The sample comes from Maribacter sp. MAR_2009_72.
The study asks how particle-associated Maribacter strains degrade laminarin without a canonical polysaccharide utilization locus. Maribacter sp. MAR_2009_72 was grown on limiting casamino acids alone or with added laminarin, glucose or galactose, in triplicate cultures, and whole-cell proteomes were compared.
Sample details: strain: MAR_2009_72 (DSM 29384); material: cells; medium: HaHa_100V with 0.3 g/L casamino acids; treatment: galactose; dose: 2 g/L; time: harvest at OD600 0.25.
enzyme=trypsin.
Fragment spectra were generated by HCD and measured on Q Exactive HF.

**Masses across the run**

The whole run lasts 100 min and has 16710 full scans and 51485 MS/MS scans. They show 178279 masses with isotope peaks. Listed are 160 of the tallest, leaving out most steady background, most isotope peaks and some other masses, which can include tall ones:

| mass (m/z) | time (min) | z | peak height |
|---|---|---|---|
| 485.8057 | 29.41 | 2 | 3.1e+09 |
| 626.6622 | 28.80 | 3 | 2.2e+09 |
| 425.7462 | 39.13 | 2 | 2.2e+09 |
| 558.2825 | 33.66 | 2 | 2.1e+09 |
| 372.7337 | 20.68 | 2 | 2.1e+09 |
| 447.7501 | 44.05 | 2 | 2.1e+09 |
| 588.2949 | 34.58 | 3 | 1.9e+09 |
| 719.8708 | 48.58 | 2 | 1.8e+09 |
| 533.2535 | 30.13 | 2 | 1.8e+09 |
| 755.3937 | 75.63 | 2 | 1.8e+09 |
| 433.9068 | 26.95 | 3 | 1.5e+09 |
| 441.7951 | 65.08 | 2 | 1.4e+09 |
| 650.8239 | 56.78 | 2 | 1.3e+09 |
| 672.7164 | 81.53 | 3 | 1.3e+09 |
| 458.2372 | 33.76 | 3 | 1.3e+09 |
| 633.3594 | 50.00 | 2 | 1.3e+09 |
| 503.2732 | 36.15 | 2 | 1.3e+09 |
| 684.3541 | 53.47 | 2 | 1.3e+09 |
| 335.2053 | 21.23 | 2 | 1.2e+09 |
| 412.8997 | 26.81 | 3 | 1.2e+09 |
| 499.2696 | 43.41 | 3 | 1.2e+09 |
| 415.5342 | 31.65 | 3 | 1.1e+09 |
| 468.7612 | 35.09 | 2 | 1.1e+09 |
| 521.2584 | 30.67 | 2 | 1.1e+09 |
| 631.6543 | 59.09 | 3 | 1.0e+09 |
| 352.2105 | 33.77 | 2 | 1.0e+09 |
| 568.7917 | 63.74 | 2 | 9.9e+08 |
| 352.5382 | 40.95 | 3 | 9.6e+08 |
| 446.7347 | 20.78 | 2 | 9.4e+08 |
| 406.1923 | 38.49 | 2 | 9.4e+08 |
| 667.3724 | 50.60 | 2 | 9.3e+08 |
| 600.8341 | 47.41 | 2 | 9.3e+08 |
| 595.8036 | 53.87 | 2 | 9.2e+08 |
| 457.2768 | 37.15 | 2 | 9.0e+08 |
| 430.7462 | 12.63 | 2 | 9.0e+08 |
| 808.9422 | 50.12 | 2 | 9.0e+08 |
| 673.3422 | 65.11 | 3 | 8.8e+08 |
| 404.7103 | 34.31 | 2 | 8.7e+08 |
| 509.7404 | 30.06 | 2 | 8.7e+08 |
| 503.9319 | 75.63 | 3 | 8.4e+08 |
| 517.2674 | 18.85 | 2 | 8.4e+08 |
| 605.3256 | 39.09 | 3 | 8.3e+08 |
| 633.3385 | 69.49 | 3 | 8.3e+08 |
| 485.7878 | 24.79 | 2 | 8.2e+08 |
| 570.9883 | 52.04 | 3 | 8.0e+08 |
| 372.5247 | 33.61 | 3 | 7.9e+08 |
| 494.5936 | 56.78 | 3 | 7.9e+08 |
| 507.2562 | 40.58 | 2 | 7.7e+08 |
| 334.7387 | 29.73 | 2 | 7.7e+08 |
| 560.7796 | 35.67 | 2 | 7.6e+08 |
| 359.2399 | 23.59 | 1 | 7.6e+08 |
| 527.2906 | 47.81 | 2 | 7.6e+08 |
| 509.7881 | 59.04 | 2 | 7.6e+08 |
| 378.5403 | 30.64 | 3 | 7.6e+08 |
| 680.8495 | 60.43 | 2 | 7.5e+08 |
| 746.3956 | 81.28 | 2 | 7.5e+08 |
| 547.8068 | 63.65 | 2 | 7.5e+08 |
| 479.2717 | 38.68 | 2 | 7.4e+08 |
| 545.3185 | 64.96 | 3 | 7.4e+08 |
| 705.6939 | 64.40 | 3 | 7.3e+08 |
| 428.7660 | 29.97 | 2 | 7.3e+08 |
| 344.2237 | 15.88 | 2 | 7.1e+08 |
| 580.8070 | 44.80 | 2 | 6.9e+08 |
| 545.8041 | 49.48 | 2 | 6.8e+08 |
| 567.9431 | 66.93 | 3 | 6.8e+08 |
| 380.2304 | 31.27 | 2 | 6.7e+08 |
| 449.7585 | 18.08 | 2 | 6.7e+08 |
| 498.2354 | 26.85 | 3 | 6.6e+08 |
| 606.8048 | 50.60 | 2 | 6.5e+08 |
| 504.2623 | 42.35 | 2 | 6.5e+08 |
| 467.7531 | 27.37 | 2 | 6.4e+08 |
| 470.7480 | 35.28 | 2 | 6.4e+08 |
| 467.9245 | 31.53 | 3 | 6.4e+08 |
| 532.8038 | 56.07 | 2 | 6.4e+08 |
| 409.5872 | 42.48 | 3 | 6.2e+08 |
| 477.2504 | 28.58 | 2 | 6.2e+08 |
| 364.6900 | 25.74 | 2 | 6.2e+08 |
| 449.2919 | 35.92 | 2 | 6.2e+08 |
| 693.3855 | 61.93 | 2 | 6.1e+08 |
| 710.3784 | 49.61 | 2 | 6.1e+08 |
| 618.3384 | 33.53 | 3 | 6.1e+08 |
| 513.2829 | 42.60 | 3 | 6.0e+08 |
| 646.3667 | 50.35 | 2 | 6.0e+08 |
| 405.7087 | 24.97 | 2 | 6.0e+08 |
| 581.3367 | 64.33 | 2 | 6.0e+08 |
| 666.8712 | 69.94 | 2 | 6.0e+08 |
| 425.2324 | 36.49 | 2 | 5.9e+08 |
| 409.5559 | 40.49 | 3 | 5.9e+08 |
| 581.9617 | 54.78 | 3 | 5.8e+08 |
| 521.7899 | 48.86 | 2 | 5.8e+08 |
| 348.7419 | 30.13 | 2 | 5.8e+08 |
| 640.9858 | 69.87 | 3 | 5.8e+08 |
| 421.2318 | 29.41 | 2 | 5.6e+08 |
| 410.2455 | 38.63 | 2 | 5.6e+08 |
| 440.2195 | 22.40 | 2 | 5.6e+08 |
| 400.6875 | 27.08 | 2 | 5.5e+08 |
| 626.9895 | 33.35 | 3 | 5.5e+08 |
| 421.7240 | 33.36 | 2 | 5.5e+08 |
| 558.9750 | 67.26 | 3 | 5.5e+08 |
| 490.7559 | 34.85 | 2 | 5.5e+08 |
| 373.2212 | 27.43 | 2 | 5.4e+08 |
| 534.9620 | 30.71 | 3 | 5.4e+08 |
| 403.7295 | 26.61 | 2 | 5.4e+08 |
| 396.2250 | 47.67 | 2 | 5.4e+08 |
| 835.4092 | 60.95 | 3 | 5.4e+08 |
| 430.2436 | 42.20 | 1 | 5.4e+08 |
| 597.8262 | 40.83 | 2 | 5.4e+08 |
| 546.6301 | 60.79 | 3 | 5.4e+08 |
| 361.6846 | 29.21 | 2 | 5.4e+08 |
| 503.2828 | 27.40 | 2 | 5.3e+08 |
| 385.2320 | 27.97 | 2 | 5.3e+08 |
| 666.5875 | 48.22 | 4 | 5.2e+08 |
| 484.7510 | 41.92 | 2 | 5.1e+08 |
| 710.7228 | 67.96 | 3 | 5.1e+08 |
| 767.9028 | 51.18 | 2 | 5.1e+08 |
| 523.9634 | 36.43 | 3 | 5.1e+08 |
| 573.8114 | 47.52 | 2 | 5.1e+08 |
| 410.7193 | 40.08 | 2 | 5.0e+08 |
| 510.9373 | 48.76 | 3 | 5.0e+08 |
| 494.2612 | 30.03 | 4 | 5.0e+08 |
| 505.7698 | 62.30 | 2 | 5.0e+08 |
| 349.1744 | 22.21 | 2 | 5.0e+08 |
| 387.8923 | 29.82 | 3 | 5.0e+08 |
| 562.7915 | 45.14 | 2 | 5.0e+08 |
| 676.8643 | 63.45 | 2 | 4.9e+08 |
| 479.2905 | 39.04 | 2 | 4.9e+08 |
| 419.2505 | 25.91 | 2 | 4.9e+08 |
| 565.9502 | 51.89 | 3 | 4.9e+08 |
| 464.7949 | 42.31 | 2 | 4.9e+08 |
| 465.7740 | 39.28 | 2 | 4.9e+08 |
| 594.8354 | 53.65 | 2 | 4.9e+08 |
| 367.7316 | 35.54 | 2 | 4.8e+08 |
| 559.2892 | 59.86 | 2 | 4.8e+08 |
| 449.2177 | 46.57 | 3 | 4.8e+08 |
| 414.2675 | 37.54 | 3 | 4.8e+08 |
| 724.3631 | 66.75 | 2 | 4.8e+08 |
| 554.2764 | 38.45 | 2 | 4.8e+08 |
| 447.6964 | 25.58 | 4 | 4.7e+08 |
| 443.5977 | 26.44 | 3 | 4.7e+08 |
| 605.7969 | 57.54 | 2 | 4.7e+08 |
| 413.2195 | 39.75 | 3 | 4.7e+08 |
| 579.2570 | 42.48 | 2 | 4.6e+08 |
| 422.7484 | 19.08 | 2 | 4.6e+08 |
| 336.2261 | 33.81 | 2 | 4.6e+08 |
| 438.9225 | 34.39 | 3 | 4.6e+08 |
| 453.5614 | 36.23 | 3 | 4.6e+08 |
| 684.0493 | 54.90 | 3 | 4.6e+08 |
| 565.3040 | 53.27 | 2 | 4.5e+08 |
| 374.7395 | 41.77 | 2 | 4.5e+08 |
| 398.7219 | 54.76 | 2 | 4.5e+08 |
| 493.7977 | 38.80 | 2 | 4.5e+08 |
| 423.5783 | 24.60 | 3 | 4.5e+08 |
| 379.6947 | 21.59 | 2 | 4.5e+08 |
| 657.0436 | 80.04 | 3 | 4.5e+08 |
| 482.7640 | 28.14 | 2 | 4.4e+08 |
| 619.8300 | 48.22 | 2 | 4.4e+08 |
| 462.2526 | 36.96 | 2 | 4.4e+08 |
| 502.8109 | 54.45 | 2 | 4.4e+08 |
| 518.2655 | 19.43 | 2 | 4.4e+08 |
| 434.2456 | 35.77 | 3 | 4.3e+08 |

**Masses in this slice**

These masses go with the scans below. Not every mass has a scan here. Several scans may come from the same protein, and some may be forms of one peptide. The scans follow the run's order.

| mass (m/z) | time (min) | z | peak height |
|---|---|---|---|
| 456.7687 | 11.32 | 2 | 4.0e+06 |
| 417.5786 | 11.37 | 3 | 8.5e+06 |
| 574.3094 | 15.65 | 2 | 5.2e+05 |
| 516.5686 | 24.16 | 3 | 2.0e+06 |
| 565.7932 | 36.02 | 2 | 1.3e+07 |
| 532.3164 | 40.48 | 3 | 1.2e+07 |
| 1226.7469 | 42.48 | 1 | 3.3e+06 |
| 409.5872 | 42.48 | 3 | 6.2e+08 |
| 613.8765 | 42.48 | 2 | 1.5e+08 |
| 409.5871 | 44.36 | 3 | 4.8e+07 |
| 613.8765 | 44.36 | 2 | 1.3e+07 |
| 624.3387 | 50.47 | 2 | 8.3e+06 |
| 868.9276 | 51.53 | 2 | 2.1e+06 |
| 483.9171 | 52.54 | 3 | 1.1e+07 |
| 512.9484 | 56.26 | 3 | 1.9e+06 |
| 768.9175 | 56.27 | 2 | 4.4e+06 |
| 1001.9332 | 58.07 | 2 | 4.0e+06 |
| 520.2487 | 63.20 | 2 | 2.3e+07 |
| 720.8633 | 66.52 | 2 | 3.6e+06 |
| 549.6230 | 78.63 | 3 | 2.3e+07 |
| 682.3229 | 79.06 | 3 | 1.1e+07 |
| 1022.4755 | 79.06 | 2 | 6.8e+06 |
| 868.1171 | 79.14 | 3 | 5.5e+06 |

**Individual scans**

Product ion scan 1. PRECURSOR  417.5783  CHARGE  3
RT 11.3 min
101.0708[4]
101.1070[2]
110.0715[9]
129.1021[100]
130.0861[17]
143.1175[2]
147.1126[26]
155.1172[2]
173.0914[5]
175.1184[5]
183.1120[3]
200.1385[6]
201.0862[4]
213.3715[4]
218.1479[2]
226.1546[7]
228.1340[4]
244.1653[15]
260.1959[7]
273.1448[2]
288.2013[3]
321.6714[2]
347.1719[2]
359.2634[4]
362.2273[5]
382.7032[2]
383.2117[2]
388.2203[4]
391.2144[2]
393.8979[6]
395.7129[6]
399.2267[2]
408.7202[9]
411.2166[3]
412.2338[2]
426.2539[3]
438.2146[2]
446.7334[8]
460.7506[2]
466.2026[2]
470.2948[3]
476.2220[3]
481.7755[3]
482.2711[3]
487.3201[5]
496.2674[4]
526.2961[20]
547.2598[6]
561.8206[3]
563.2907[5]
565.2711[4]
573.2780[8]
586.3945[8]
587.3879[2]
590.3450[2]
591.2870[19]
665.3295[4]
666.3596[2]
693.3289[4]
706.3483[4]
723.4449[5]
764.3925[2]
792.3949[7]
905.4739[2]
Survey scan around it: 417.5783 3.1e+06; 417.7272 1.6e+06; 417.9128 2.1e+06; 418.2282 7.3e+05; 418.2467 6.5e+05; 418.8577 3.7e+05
Ion assignments:
147.1126: y1 +K
260.1959: y2 +I
359.2634: y3 +V
487.3201: y4 +Q
244.1653: y4(2+)
586.3945: y5 +V
723.4449: y6 +H
362.2273: y6(2+)
426.2539: y7(2+) +Q
526.2961: y9(2+) +AE
590.3450: y10(2+) +K
393.8979: y10(3+)
200.1385: b2 +AK
665.3295: b6
764.3925: b7 +V
382.7032: b7(2+)
446.7334: b8(2+) +Q
496.2674: b9(2+) +V
129.1021: y1-18
130.0861: y1-17
470.2948: y4-17
481.7755: y8-18(2+)
482.2711: y8-17(2+)
183.1120: b2-17
438.2146: b8-17(2+)
466.2026: int. AEQH
101.0708: immonium Q
101.1070: immonium K
110.0715: immonium H
Interpretation: AKAEQHVQVIK
Estimated probability: 0.99

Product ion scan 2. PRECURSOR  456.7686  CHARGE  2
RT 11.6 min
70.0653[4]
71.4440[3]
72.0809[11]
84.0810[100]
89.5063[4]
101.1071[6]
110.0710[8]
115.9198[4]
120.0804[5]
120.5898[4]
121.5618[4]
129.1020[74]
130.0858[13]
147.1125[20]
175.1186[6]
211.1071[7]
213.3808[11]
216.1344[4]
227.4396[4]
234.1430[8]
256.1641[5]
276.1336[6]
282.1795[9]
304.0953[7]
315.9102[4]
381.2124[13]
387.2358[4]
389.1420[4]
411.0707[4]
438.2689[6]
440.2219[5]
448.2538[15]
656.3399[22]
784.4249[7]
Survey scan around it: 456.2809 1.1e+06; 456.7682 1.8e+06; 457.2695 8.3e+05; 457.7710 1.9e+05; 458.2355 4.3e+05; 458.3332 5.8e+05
Ion assignments:
147.1125: y1 +K
234.1430: y2 +S
381.2124: y3 +F
656.3399: y5 +FQ
784.4249: y6 +K
129.1020: y1-18
130.0858: y1-17
216.1344: y2-18
387.2358: b3-17
101.1071: a1
448.2538: precursor-17(2+)
84.0810: immonium K-17
120.0804: immonium F
Interpretation: KKFQFSK
Estimated probability: 0.99
From: Small ribosomal subunit protein uS9 (rpsI, A0A1H4MR61, Maribacter dokdonensis)

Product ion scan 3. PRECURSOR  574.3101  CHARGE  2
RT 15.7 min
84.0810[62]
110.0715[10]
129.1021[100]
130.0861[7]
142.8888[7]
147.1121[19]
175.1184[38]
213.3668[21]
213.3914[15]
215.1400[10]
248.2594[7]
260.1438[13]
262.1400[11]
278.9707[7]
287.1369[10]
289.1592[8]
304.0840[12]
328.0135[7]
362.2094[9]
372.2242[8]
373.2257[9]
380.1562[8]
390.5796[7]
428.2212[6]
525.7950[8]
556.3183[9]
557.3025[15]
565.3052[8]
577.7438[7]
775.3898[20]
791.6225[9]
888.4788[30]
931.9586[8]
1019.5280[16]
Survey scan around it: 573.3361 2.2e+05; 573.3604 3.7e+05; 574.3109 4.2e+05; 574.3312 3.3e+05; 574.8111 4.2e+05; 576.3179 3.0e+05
Ion assignments:
147.1121: y1 +K
775.3898: y8
888.4788: y9 +I
1019.5280: y10 +M
260.1438: b2 +KM
373.2257: b3 +I
129.1021: y1-18
130.0861: y1-17
372.2242: y4-18
565.3052: precursor-18(2+)
84.0810: immonium K-17
Interpretation: KMIADQAAATK
Estimated probability: 0.90

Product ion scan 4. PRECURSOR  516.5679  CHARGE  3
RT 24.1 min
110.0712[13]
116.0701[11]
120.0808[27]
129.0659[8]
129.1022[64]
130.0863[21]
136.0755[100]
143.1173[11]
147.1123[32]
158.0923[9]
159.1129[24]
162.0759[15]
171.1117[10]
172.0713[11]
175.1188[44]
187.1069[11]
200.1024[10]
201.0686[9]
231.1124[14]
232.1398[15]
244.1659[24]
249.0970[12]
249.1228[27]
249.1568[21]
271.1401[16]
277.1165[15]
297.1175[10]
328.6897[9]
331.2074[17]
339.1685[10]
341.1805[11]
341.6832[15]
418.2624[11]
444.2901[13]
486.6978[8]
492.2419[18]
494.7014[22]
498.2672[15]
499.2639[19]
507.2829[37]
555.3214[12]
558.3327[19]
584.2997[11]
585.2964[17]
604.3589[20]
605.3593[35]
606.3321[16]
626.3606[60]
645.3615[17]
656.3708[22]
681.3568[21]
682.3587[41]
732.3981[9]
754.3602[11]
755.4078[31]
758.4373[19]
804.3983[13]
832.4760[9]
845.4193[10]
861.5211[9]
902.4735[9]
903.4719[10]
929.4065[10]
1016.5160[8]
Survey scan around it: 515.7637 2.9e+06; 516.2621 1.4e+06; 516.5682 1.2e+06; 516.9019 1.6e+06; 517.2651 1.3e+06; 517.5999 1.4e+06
Ion assignments:
147.1123: y1 +K
187.1069: y3(2+) +PE
626.3606: y5 +PR
755.4078: y6 +E
902.4735: y7 +F
1016.5160: y8 +N
129.1022: y1-18
130.0863: y1-17
120.0808: immonium F
903.4719: y7 iso1
Interpretation: MNGNDNFEPRPEK
Estimated probability: 0.99
Probably co-isolated: QHPNGLGNSSNLVGR [z=3] - y1 175.1188, y2 232.1398, y3 331.2074, y4 444.2901, y5 558.3327, y7 732.3981

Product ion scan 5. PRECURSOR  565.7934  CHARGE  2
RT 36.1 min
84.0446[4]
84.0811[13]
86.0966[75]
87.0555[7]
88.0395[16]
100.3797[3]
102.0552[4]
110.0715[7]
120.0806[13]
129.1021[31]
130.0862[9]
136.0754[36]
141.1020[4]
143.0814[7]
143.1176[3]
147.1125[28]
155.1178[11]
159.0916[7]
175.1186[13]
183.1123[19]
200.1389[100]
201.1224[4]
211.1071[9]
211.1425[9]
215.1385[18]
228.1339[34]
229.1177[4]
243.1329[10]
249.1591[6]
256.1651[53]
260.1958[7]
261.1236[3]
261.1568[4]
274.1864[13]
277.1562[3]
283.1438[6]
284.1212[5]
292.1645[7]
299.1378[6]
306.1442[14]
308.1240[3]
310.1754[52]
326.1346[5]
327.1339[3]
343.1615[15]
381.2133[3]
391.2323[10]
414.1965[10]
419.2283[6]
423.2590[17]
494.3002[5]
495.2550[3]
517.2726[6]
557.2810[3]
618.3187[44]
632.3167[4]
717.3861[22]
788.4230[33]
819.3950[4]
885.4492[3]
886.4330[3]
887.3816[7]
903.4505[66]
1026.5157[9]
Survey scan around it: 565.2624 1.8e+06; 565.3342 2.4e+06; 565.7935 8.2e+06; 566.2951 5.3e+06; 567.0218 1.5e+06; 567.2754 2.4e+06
Ion assignments:
175.1186: y1 +R
274.1864: y2 +V
517.2726: y4 +NE
618.3187: y5 +T
717.3861: y6 +V
788.4230: y7 +A
903.4505: y8 +D
228.1339: b2 +NL
343.1615: b3 +D
414.1965: b4 +A
211.1071: b2-17
326.1346: b3-17
495.2550: b5-18
87.0555: a1
200.1389: a2
557.2810: precursor-17(2+)
183.1123: int. VT-18
201.1224: int. VT
229.1177: int. LD
84.0446: immonium E-18
86.0966: immonium L/I
88.0395: immonium D
102.0552: immonium E
Interpretation: NLDAVTNEVR
Estimated probability: 0.99

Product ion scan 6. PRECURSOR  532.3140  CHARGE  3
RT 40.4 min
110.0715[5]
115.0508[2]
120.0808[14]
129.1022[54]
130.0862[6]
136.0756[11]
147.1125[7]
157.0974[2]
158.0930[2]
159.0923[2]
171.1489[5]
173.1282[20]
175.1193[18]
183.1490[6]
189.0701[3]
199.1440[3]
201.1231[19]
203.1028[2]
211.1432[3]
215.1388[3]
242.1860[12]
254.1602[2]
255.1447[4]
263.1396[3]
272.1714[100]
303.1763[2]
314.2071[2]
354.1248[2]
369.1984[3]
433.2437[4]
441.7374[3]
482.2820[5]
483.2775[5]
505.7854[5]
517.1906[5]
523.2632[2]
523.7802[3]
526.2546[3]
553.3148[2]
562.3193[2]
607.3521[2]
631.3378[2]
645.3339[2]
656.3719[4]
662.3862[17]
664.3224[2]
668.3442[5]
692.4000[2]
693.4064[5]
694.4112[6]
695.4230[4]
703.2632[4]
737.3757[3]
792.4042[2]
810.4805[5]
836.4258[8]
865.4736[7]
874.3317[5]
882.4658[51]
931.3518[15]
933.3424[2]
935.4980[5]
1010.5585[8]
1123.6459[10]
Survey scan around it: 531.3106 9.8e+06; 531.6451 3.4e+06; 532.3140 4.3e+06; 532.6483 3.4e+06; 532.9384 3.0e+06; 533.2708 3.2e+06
Ion assignments:
175.1193: y1 +R
272.1714: y2 +P
201.1231: b2 +SI
314.2071: b3 +L
662.3862: b12(2+)
158.0930: y1-17
254.1602: y2-18
255.1447: y2-17
173.1282: a2
Interpretation: SILKPEGLLTRDPR
Estimated probability: 0.45
From: Small ribosomal subunit protein uS9 (rpsI, A0A1H4MR61, Maribacter dokdonensis), if the peptide is right

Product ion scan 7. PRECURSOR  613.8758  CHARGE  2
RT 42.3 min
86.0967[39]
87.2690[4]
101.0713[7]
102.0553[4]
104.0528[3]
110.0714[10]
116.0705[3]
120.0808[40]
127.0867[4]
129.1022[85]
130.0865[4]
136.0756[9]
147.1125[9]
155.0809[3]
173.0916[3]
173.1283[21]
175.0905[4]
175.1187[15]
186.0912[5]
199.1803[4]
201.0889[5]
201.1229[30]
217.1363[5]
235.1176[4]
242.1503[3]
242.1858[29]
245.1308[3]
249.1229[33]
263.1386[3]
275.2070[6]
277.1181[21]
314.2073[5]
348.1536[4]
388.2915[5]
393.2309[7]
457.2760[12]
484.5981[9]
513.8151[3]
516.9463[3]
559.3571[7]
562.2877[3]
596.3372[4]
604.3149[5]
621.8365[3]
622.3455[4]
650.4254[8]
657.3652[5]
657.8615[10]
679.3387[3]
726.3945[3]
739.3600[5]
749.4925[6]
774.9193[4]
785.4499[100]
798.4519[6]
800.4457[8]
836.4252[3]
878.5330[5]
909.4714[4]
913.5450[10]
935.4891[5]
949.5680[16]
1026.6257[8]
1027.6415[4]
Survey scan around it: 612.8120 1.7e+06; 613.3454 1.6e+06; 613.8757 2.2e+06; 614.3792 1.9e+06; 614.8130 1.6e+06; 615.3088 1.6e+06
Ion assignments:
175.1187: y1 +R
559.3571: y5
785.4499: y7 +PE
393.2309: y7(2+)
913.5450: y8 +K
457.2760: y8(2+)
1026.6257: y9 +L
513.8151: y9(2+)
201.1229: b2 +SI
314.2073: b3 +L
173.1283: a2
86.0967: immonium L/I
102.0553: immonium E
Interpretation: SILKPEGLLTR
Estimated probability: 0.98
From: Small ribosomal subunit protein uS9 (rpsI, A0A1H4MR61, Maribacter dokdonensis)
Probably co-isolated: FEAEVYVLKK [z=2] - y1 147.1125, y2 275.2070, b2 277.1181, b3 348.1536, y3 388.2915, y5 650.4254, y6 749.4925, y7 878.5330, y8 949.5680

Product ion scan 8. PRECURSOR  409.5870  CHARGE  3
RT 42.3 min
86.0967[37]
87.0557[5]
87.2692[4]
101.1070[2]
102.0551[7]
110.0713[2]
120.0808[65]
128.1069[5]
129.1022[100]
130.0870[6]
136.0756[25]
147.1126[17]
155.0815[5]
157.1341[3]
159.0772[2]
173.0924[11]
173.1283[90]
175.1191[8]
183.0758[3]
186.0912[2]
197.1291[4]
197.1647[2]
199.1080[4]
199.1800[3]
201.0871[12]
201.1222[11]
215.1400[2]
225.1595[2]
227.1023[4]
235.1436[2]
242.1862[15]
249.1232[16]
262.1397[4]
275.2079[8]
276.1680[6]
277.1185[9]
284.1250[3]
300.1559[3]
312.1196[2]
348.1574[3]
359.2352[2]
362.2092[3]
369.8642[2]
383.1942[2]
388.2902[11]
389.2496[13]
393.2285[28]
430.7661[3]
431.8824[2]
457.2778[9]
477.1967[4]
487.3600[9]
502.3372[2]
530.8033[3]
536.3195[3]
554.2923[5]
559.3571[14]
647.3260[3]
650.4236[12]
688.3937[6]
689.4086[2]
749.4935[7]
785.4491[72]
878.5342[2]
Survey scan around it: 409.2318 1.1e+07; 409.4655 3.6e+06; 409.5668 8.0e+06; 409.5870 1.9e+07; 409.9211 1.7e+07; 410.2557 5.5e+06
Same neutral mass as scan 7, in a different charge state and at about the same time. The peaks in common include that scan's b2, y1, y5, y7, y7(2+) and y8(2+).
Ion assignments:
175.1191: y1 +R
276.1680: y2 +T
389.2496: y3 +L
502.3372: y4 +L
559.3571: y5 +G
688.3937: y6 +E
785.4491: y7 +P
393.2285: y7(2+)
457.2778: y8(2+) +K
201.1222: b2 +SI
173.1283: a2
197.1291: int. LT-18
199.1080: int. PE-28
215.1400: int. LT
227.1023: int. PE
242.1862: int. LK
284.1250: int. PEG
300.1559: int. EGL
86.0967: immonium L/I
101.1070: immonium K
102.0551: immonium E
Interpretation: SILKPEGLLTR
Estimated probability: 0.99
From: Small ribosomal subunit protein uS9 (rpsI, A0A1H4MR61, Maribacter dokdonensis)
Probably co-isolated: FEAEVYVLKK [z=3] - y1 147.1126, y2 275.2079, b2 277.1185, b3 348.1574, y3 388.2902, b4 477.1967, y4 487.3600, y5 650.4236, y6 749.4935, y7 878.5342

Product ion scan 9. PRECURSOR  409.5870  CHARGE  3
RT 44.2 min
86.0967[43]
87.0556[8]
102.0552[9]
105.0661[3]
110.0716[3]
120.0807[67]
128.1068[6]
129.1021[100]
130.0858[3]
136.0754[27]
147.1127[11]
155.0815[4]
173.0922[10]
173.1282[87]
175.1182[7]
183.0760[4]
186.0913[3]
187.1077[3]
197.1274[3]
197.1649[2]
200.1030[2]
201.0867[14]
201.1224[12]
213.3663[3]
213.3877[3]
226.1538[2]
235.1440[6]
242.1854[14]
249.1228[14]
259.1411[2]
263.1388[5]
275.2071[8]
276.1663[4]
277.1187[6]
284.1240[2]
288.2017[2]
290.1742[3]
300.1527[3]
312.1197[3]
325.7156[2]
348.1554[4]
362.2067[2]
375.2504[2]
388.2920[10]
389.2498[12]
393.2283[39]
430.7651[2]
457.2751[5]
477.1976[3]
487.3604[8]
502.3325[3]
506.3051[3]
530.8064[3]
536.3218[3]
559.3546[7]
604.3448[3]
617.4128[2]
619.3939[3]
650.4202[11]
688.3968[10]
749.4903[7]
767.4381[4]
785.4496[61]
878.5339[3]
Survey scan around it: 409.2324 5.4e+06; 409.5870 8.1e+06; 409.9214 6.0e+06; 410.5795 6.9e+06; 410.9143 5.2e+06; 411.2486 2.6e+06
Same precursor as scan 8, but 2 min later. Shared peaks include that scan's y2, y3, y4, y5, y6, y7, y7(2+) and y8(2+).
Ion assignments:
175.1182: y1 +R
276.1663: y2 +T
389.2498: y3 +L
502.3325: y4 +L
559.3546: y5 +G
688.3968: y6 +E
785.4496: y7 +P
393.2283: y7(2+)
457.2751: y8(2+) +K
201.1224: b2 +SI
259.1411: y2-17
767.4381: y7-18
173.1282: a2
226.1538: int. KP
242.1854: int. LK
284.1240: int. PEG
300.1527: int. EGL
86.0967: immonium L/I
102.0552: immonium E
Interpretation: SILKPEGLLTR
Estimated probability: 0.99
From: Small ribosomal subunit protein uS9 (rpsI, A0A1H4MR61, Maribacter dokdonensis)
Probably co-isolated: FEAEVYVLKK [z=3] - y1 147.1127, y2 275.2071, b2 277.1187, b3 348.1554, y3 388.2920, b4 477.1976, y4 487.3604, y5 650.4202, y6 749.4903, y7 878.5339

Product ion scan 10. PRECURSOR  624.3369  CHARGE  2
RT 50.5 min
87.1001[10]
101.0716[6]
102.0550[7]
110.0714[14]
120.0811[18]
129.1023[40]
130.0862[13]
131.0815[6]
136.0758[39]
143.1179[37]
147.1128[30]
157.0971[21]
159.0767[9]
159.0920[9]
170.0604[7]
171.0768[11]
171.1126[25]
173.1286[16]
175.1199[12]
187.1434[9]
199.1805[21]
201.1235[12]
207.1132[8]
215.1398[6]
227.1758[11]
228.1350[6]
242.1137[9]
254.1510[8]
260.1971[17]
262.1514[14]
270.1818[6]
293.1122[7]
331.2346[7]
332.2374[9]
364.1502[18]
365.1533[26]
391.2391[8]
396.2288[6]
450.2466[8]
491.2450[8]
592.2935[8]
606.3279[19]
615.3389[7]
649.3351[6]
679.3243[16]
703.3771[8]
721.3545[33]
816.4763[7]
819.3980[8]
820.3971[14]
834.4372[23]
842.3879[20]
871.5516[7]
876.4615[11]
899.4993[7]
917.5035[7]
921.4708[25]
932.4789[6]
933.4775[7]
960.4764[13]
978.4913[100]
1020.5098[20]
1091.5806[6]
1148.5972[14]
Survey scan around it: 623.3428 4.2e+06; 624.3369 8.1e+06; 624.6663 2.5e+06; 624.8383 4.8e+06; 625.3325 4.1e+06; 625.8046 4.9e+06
Ion assignments:
147.1128: y1 +K
260.1971: y2 +L
391.2391: y3 +M
606.3279: y5 +NT
721.3545: y6 +D
834.4372: y7 +I
921.4708: y8 +S
978.4913: y9 +G
1091.5806: y10 +I
1148.5972: y11 +G
157.0971: b2 +VG
270.1818: b3 +I
130.0862: y1-17
960.4764: y9-18
129.1023: a2
143.1179: int. GI-28
171.1126: int. GI
173.1286: int. SI-28
201.1235: int. SI
228.1350: int. GIG
Interpretation: VGIGSIDNTMLK
Estimated probability: 0.99
Probably co-isolated: KFQELGITIYSTGGTEK [z=3] - y5 491.2450, y6 592.2935, y7 679.3243, b6 703.3771, y8 842.3879, b8 917.5035

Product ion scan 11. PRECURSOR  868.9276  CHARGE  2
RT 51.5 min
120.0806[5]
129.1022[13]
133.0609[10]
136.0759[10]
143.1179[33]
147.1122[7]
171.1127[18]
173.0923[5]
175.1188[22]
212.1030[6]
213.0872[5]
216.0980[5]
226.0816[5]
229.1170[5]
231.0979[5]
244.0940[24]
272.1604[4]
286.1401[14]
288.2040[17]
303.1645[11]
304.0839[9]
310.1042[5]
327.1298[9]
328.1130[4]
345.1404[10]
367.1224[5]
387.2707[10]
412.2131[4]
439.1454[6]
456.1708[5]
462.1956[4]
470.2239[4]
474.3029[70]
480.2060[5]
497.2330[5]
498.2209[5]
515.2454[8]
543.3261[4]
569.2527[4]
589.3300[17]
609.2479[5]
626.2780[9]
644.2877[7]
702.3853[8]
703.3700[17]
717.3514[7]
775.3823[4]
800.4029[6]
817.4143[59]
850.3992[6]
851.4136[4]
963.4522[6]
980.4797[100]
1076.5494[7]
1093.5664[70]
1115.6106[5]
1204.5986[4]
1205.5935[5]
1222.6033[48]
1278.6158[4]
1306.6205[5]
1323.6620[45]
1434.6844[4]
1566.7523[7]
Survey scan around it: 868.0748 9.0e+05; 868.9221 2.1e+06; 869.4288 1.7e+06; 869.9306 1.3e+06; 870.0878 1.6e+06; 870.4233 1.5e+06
Ion assignments:
175.1188: y1 +R
288.2040: y2 +L
387.2707: y3 +V
474.3029: y4 +S
589.3300: y5 +N[Deamidated]
703.3700: y6 +N
817.4143: y7 +N
980.4797: y8 +Y
1093.5664: y9 +L
1222.6033: y10 +E
1323.6620: y11 +T
1566.7523: y13 +DQ
171.1127: b2 +GI
286.1401: b3 +D
515.2454: b5 +QT
644.2877: b6 +E
963.4522: y8-17
1204.5986: y10-18
1306.6205: y11-17
1434.6844: y12-17
717.3514: y12-18(2+)
497.2330: b5-18
498.2209: b5-17
626.2780: b6-18
143.1179: a2
213.0872: int. TE-18
216.0980: int. DQ-28
229.1170: int. ID
231.0979: int. TE
244.0940: int. DQ
327.1298: int. DQT-18
345.1404: int. DQT
136.0759: immonium Y
1205.5935: y10-18 iso1
Interpretation: GIDQTELYNNN[Deamidated]SVLR
Estimated probability: 0.99

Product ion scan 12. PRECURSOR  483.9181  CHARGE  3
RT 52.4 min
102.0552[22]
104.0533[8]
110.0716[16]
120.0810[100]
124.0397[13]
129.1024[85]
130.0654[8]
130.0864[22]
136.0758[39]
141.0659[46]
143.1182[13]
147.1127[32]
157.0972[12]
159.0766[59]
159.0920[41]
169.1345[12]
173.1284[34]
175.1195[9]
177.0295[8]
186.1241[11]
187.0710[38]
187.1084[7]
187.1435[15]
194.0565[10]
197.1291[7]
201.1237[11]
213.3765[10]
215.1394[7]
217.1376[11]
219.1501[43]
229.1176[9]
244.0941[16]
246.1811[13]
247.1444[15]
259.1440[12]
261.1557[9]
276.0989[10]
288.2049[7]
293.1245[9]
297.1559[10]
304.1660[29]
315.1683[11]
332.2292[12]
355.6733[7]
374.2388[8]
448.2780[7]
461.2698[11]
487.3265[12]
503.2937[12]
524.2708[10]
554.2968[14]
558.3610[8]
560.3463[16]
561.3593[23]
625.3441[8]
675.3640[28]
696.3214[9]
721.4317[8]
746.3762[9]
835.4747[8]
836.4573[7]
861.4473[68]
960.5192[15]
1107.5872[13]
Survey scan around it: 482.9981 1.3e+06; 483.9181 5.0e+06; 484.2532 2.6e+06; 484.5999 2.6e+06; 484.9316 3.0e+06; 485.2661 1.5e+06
Ion assignments:
147.1127: y1 +K
332.2292: y3 +GK
461.2698: y4 +E
560.3463: y5 +V
675.3640: y6 +D
861.4473: y7 +W
960.5192: y8 +V
1107.5872: y9 +F
554.2968: y9(2+)
187.0710: b2 +GE
244.0941: b3 +G
129.1024: y1-18
130.0864: y1-17
159.0766: a2
297.1559: int. EGK-18
304.1660: int. GVF
315.1683: int. EGK
102.0552: immonium E
120.0810: immonium F
159.0920: immonium W
Interpretation: GEGVFVWDVEGKK
Estimated probability: 0.99

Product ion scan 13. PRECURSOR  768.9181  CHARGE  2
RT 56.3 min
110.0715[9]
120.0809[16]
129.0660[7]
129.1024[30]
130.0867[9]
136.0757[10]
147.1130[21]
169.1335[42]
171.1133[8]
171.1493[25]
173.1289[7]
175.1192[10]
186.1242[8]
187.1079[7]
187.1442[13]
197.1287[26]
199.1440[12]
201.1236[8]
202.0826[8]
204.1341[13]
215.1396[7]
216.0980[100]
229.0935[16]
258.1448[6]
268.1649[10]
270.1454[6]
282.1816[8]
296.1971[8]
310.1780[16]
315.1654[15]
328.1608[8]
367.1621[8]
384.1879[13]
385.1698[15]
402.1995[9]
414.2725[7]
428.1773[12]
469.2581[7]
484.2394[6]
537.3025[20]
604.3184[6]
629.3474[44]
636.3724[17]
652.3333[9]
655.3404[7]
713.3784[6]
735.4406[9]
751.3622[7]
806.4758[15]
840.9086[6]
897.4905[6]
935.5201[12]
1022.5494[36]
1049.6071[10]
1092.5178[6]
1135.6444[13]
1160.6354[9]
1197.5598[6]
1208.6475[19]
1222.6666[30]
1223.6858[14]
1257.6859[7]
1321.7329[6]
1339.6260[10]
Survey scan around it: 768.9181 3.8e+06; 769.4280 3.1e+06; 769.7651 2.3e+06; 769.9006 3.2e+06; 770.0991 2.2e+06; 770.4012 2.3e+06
Ion assignments:
147.1130: y1 +K
310.1780: y2 +Y
537.3025: y4 +NI
636.3724: y5 +V
735.4406: y6 +V
806.4758: y7 +A
935.5201: y8 +E
1022.5494: y9 +S
1135.6444: y10 +L
1222.6666: y11 +S
1321.7329: y12 +V
216.0980: b2 +TN
315.1654: b3 +V
402.1995: b4 +S
129.1024: y1-18
130.0867: y1-17
384.1879: b4-18
385.1698: b4-17
171.1133: int. AV
171.1493: int. VV-28
173.1289: int. SL-28
187.1079: int. VS
199.1440: int. VV
201.1236: int. SL
136.0757: immonium Y
Interpretation: TNVSLSEAVVNIYK
Estimated probability: 0.99

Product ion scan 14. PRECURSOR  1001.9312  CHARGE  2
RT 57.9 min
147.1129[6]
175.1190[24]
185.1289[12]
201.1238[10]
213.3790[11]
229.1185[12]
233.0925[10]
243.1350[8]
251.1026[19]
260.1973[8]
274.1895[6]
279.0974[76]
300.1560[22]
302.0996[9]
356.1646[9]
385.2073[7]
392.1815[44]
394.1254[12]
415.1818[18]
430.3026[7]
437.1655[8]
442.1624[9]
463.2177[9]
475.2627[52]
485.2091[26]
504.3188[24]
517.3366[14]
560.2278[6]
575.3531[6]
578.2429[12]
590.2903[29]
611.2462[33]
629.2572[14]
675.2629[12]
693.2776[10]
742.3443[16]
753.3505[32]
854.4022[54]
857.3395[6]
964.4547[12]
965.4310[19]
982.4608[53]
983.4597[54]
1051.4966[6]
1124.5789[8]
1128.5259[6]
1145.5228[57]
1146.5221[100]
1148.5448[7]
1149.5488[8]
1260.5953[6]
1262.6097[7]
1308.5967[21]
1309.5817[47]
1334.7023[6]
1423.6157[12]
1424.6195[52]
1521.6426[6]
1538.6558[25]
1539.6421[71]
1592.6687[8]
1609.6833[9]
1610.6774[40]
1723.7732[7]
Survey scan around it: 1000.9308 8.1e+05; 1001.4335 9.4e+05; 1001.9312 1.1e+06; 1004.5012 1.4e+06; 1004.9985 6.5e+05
Ion assignments:
175.1190: y1 +R
274.1895: y2 +V
475.2627: y4 +SN
590.2903: y5 +D
753.3505: y6 +Y
854.4022: y7 +T
982.4608: y8 +Q
1145.5228: y9 +Y
1308.5967: y10 +Y
1423.6157: y11 +D
1538.6558: y12 +D
1609.6833: y13 +A
279.0974: b2 +YD
392.1815: b3 +L
463.2177: b4 +A
578.2429: b5 +D
693.2776: b6 +D
964.4547: y8-18
965.4310: y8-17
1592.6687: y13-17
560.2278: b5-18
675.2629: b6-18
251.1026: a2
185.1289: int. LA
201.1238: int. DL-28
229.1185: int. DL
300.1560: int. DLA
302.0996: int. ADD
394.1254: int. DDY
415.1818: int. DLAD
442.1624: int. DYY
983.4597: y8 iso1
1146.5221: y9 iso1
1424.6195: y11 iso1
1610.6774: y13 iso1
Interpretation: YDLADDYYQTYDSNVR selected as M+2
Estimated probability: 0.99

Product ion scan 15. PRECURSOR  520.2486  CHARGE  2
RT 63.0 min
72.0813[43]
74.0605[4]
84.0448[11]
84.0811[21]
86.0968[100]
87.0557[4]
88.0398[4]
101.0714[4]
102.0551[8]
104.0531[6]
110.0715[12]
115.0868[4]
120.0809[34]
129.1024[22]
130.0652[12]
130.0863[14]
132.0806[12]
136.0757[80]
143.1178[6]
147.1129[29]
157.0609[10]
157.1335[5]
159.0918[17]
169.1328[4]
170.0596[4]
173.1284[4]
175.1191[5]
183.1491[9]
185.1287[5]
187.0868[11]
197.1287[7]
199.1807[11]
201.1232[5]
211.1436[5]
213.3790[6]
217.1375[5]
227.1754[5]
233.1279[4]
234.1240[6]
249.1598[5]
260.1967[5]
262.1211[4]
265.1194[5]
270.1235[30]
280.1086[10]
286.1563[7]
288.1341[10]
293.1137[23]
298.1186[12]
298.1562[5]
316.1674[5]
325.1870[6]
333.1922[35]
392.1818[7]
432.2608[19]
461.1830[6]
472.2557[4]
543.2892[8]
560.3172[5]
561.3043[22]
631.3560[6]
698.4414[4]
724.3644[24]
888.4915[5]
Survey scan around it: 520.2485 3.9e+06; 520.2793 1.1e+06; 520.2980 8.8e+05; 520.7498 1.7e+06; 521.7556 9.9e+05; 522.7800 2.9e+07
Ion assignments:
147.1129: y1 +K
333.1922: y2 +W
432.2608: y3 +V
561.3043: y4 +E
724.3644: y5 +Y
129.1024: y1-18
130.0863: y1-17
316.1674: y2-17
543.2892: y4-18
298.1186: b2-18
461.1830: b3-18
102.0551: a1
288.1341: a2
265.1194: int. YE-28
286.1563: int. VW
293.1137: int. YE
392.1818: int. YEV
72.0813: immonium V
84.0448: immonium E-18
84.0811: immonium K-17
136.0757: immonium Y
159.0918: immonium W
Interpretation: EWYEVWK
Estimated probability: 0.95

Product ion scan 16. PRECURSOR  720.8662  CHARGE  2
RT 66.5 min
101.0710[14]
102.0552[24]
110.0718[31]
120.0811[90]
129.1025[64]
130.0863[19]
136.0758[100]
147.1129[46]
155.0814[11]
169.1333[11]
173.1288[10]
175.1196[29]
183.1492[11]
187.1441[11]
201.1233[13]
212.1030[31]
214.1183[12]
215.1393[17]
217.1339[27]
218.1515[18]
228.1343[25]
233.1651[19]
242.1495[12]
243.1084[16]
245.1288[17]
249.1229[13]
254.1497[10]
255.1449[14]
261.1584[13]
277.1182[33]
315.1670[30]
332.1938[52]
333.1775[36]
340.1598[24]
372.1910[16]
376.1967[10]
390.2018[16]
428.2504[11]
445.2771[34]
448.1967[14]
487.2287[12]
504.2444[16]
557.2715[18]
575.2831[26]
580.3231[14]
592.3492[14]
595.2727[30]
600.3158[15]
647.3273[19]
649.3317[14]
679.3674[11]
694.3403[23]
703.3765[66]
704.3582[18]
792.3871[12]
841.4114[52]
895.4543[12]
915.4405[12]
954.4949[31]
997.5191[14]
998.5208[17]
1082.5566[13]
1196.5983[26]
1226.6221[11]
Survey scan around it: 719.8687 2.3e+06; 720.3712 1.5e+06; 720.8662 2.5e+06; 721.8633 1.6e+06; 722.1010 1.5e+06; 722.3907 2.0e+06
Ion assignments:
147.1129: y1 +K
333.1775: y3 +GE
595.2727: y5 +FD
694.3403: y6 +V
841.4114: y7 +F
954.4949: y8 +L
1082.5566: y9 +Q
1196.5983: y10 +N
647.3273: y11(2+) +P
245.1288: b2 +FP
487.2287: b4 +NQ
600.3158: b5 +L
129.1025: y1-18
130.0863: y1-17
315.1670: y3-18
217.1339: a2
340.1598: int. PNQ
101.0710: immonium Q
102.0552: immonium E
120.0811: immonium F
Interpretation: FPNQLFVFDGEK
Estimated probability: 0.90

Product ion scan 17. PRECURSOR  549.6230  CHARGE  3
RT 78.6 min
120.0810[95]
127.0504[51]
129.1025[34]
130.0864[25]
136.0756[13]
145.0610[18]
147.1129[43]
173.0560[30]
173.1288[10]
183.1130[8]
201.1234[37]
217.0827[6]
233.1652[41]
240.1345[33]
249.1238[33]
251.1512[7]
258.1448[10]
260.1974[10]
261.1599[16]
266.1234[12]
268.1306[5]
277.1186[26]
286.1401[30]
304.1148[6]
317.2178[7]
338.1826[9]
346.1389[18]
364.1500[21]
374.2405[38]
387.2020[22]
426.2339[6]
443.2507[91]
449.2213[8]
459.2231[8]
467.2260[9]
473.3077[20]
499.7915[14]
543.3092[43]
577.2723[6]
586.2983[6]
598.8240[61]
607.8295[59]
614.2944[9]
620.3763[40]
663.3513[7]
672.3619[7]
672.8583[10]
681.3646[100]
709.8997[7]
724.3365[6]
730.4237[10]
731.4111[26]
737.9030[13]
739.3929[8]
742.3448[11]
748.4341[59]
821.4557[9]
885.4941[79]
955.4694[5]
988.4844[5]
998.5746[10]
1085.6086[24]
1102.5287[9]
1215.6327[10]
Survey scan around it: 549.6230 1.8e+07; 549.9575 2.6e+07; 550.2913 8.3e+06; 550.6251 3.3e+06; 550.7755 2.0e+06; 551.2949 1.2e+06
Ion assignments:
147.1129: y1 +K
260.1974: y2 +L
317.2178: y3 +G
374.2405: y4 +G
473.3077: y5 +V
620.3763: y6 +F
748.4341: y7 +Q
885.4941: y8 +H
443.2507: y8(2+)
998.5746: y9 +I
499.7915: y9(2+)
1085.6086: y10 +S
543.3092: y10(2+)
607.8295: y11(2+) +E
681.3646: y12(2+) +F
737.9030: y13(2+) +L
173.0560: b2 +GD
286.1401: b3 +L
129.1025: y1-18
130.0864: y1-17
731.4111: y7-17
598.8240: y11-18(2+)
672.3619: y12-18(2+)
268.1306: b3-18
145.0610: a2
258.1448: a3
173.1288: int. SI-28
183.1130: int. SI-18
201.1234: int. SI
217.0827: int. ES
233.1652: int. LF-28
249.1238: int. FE-28
251.1512: int. IH
261.1599: int. LF
266.1234: int. HQ
277.1186: int. FE
338.1826: int. SIH
346.1389: int. FES-18
364.1500: int. FES
467.2260: int. ESIH
120.0810: immonium F
672.8583: y12-18(2+) iso1
Interpretation: GDLFESIHQFVGGLK
Estimated probability: 0.99

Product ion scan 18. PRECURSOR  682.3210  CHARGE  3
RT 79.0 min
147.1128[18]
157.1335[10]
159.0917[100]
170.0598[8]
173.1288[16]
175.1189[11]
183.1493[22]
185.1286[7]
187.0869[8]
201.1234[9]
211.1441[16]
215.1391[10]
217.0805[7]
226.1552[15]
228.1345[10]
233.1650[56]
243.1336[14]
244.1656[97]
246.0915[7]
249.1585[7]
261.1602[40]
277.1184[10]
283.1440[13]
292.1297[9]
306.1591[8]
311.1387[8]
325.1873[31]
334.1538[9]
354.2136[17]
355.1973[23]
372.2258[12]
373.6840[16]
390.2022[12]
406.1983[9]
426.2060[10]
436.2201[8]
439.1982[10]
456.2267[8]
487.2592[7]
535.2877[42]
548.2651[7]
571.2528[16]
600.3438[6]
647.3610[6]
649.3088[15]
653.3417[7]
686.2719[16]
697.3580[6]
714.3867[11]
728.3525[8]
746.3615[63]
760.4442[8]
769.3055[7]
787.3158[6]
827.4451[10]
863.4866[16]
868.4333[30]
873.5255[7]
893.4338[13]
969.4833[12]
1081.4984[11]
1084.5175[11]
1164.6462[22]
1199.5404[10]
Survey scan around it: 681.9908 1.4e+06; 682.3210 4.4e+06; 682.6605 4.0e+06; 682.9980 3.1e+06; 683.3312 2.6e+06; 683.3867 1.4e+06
Ion assignments:
147.1128: y1 +K
244.1656: y2 +P
372.2258: y3 +Q
535.2877: y4 +Y
868.4333: y6 +WF
969.4833: y7 +T
1084.5175: y8 +D
1199.5404: y9 +D
261.1602: b2 +IF
390.2022: b3 +E
487.2592: b4 +P
600.3438: b5 +L
714.3867: b6 +N
226.1552: y2-18
354.2136: y3-18
355.1973: y3-17
426.2060: y6-17(2+)
697.3580: b6-17
233.1650: a2
183.1493: int. PL-28
211.1441: int. PL
217.0805: int. DT
228.1345: int. LN
246.0915: int. NM
277.1184: int. FE
283.1440: int. FY-28
292.1297: int. YQ
306.1591: int. WF-28
311.1387: int. FY
325.1873: int. PLN
334.1538: int. WF
439.1982: int. FYQ
456.2267: int. PLNM
571.2528: int. PLNMD
159.0917: immonium W
Interpretation: IFEPLNMDDTWFYQPK selected as M+1
Estimated probability: 0.98

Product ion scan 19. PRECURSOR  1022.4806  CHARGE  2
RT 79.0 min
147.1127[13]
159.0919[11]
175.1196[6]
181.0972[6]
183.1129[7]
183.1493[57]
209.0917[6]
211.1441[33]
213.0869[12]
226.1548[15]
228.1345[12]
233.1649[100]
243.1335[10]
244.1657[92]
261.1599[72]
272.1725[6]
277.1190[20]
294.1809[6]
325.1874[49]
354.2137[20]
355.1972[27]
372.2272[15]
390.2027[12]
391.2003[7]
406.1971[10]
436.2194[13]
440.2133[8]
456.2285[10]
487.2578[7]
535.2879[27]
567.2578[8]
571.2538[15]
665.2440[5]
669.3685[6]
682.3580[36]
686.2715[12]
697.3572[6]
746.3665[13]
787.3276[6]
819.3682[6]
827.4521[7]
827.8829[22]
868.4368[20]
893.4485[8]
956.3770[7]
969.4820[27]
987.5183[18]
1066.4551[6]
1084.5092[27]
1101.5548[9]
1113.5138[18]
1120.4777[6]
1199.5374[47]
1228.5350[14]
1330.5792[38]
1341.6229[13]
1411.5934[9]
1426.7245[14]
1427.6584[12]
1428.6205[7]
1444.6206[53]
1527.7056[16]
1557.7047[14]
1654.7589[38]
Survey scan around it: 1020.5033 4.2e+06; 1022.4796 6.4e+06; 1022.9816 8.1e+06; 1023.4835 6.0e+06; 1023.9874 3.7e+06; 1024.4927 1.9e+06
Ion assignments:
147.1127: y1 +K
244.1657: y2 +P
372.2272: y3 +Q
535.2879: y4 +Y
682.3580: y5 +F
868.4368: y6 +W
969.4820: y7 +T
1084.5092: y8 +D
1199.5374: y9 +D
1330.5792: y10 +M
1444.6206: y11 +N
1557.7047: y12 +L
1654.7589: y13 +P
827.8829: y13(2+)
261.1599: b2 +IF
390.2027: b3 +E
487.2578: b4 +P
226.1548: y2-18
354.2137: y3-18
355.1972: y3-17
819.3682: y13-17(2+)
697.3572: b6-17
233.1649: a2
183.1493: int. PL-28
211.1441: int. PL
228.1345: int. LN
277.1190: int. FE
325.1874: int. PLN
456.2285: int. PLNM
571.2538: int. PLNMD
159.0919: immonium W
Interpretation: IFEPLNMDDTWFYQPK
Estimated probability: 0.99

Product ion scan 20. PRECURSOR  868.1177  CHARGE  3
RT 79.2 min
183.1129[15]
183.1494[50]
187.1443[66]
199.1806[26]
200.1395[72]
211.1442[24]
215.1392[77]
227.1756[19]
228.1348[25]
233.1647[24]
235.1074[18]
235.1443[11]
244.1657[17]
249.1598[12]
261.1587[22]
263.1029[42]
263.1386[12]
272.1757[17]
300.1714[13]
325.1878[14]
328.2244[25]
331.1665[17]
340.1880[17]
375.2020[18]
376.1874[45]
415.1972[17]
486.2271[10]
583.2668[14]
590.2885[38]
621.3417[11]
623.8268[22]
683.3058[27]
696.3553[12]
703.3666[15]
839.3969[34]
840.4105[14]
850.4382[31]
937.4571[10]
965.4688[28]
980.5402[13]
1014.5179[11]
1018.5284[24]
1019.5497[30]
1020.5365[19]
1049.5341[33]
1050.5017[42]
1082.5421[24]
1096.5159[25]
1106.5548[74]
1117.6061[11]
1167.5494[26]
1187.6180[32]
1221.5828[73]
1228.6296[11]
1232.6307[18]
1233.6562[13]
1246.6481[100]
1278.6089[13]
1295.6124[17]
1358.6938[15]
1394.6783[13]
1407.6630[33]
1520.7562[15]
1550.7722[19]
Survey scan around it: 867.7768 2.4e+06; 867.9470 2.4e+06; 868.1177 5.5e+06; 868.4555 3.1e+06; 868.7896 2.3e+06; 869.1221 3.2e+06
Ion assignments:
261.1587: y2 +NK
375.2020: y3 +N
590.2885: y5 +SQ
703.3666: y6 +L
850.4382: y7 +F
965.4688: y8 +D
1096.5159: y9 +M
1167.5494: y10 +A
1295.6124: y11 +Q
1394.6783: y12 +V
1550.7722: y14 +GV
1082.5421: y20(2+)
1187.6180: y22(2+) +PI
228.1348: b2 +NL
325.1878: b3 +P
486.2271: y4-17
200.1395: a2
340.1880: int. PIE
376.1874: int. DFL
Interpretation: NLPIEGADLKGVVQAMDFLSQNNK selected as M+1
Estimated probability: 0.99

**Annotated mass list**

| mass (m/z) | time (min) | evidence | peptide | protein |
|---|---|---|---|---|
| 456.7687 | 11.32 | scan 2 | KKFQFSK | rpsI |
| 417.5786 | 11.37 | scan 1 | AKAEQHVQVIK | - |
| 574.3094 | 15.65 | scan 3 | KMIADQAAATK | - |
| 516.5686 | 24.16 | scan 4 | MNGNDNFEPRPEK | - |
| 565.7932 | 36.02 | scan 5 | NLDAVTNEVR | - |
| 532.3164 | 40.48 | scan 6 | SILKPEGLLTRDPR (only a guess) | rpsI, if the peptide is right |
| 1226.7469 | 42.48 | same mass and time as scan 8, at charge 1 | SILKPEGLLTR | rpsI |
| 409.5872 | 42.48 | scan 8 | SILKPEGLLTR | rpsI |
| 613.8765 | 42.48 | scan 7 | SILKPEGLLTR | rpsI |
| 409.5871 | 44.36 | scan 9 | SILKPEGLLTR | rpsI |
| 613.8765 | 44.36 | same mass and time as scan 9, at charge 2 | SILKPEGLLTR | rpsI |
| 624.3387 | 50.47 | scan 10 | VGIGSIDNTMLK | - |
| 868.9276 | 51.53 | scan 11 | GIDQTELYNNN[Deamidated]SVLR | - |
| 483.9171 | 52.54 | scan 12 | GEGVFVWDVEGKK | - |
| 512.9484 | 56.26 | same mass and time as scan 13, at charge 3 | TNVSLSEAVVNIYK | - |
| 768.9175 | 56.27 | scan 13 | TNVSLSEAVVNIYK | - |
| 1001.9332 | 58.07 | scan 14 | YDLADDYYQTYDSNVR selected as M+2 | - |
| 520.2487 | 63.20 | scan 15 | EWYEVWK | - |
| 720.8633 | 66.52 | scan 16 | FPNQLFVFDGEK | - |
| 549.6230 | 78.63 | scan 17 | GDLFESIHQFVGGLK | - |
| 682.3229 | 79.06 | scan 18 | IFEPLNMDDTWFYQPK selected as M+1 | - |
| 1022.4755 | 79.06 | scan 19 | IFEPLNMDDTWFYQPK | - |
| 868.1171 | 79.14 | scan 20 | NLPIEGADLKGVVQAMDFLSQNNK selected as M+1 | - |

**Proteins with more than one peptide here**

- Scans 2, 7, 8 and 9: 2 peptides of Small ribosomal subunit protein uS9 (rpsI, A0A1H4MR61, Maribacter dokdonensis). These scans cover residues 94-104 and 121-127 of its 128 residues. Scan 6 may belong here too.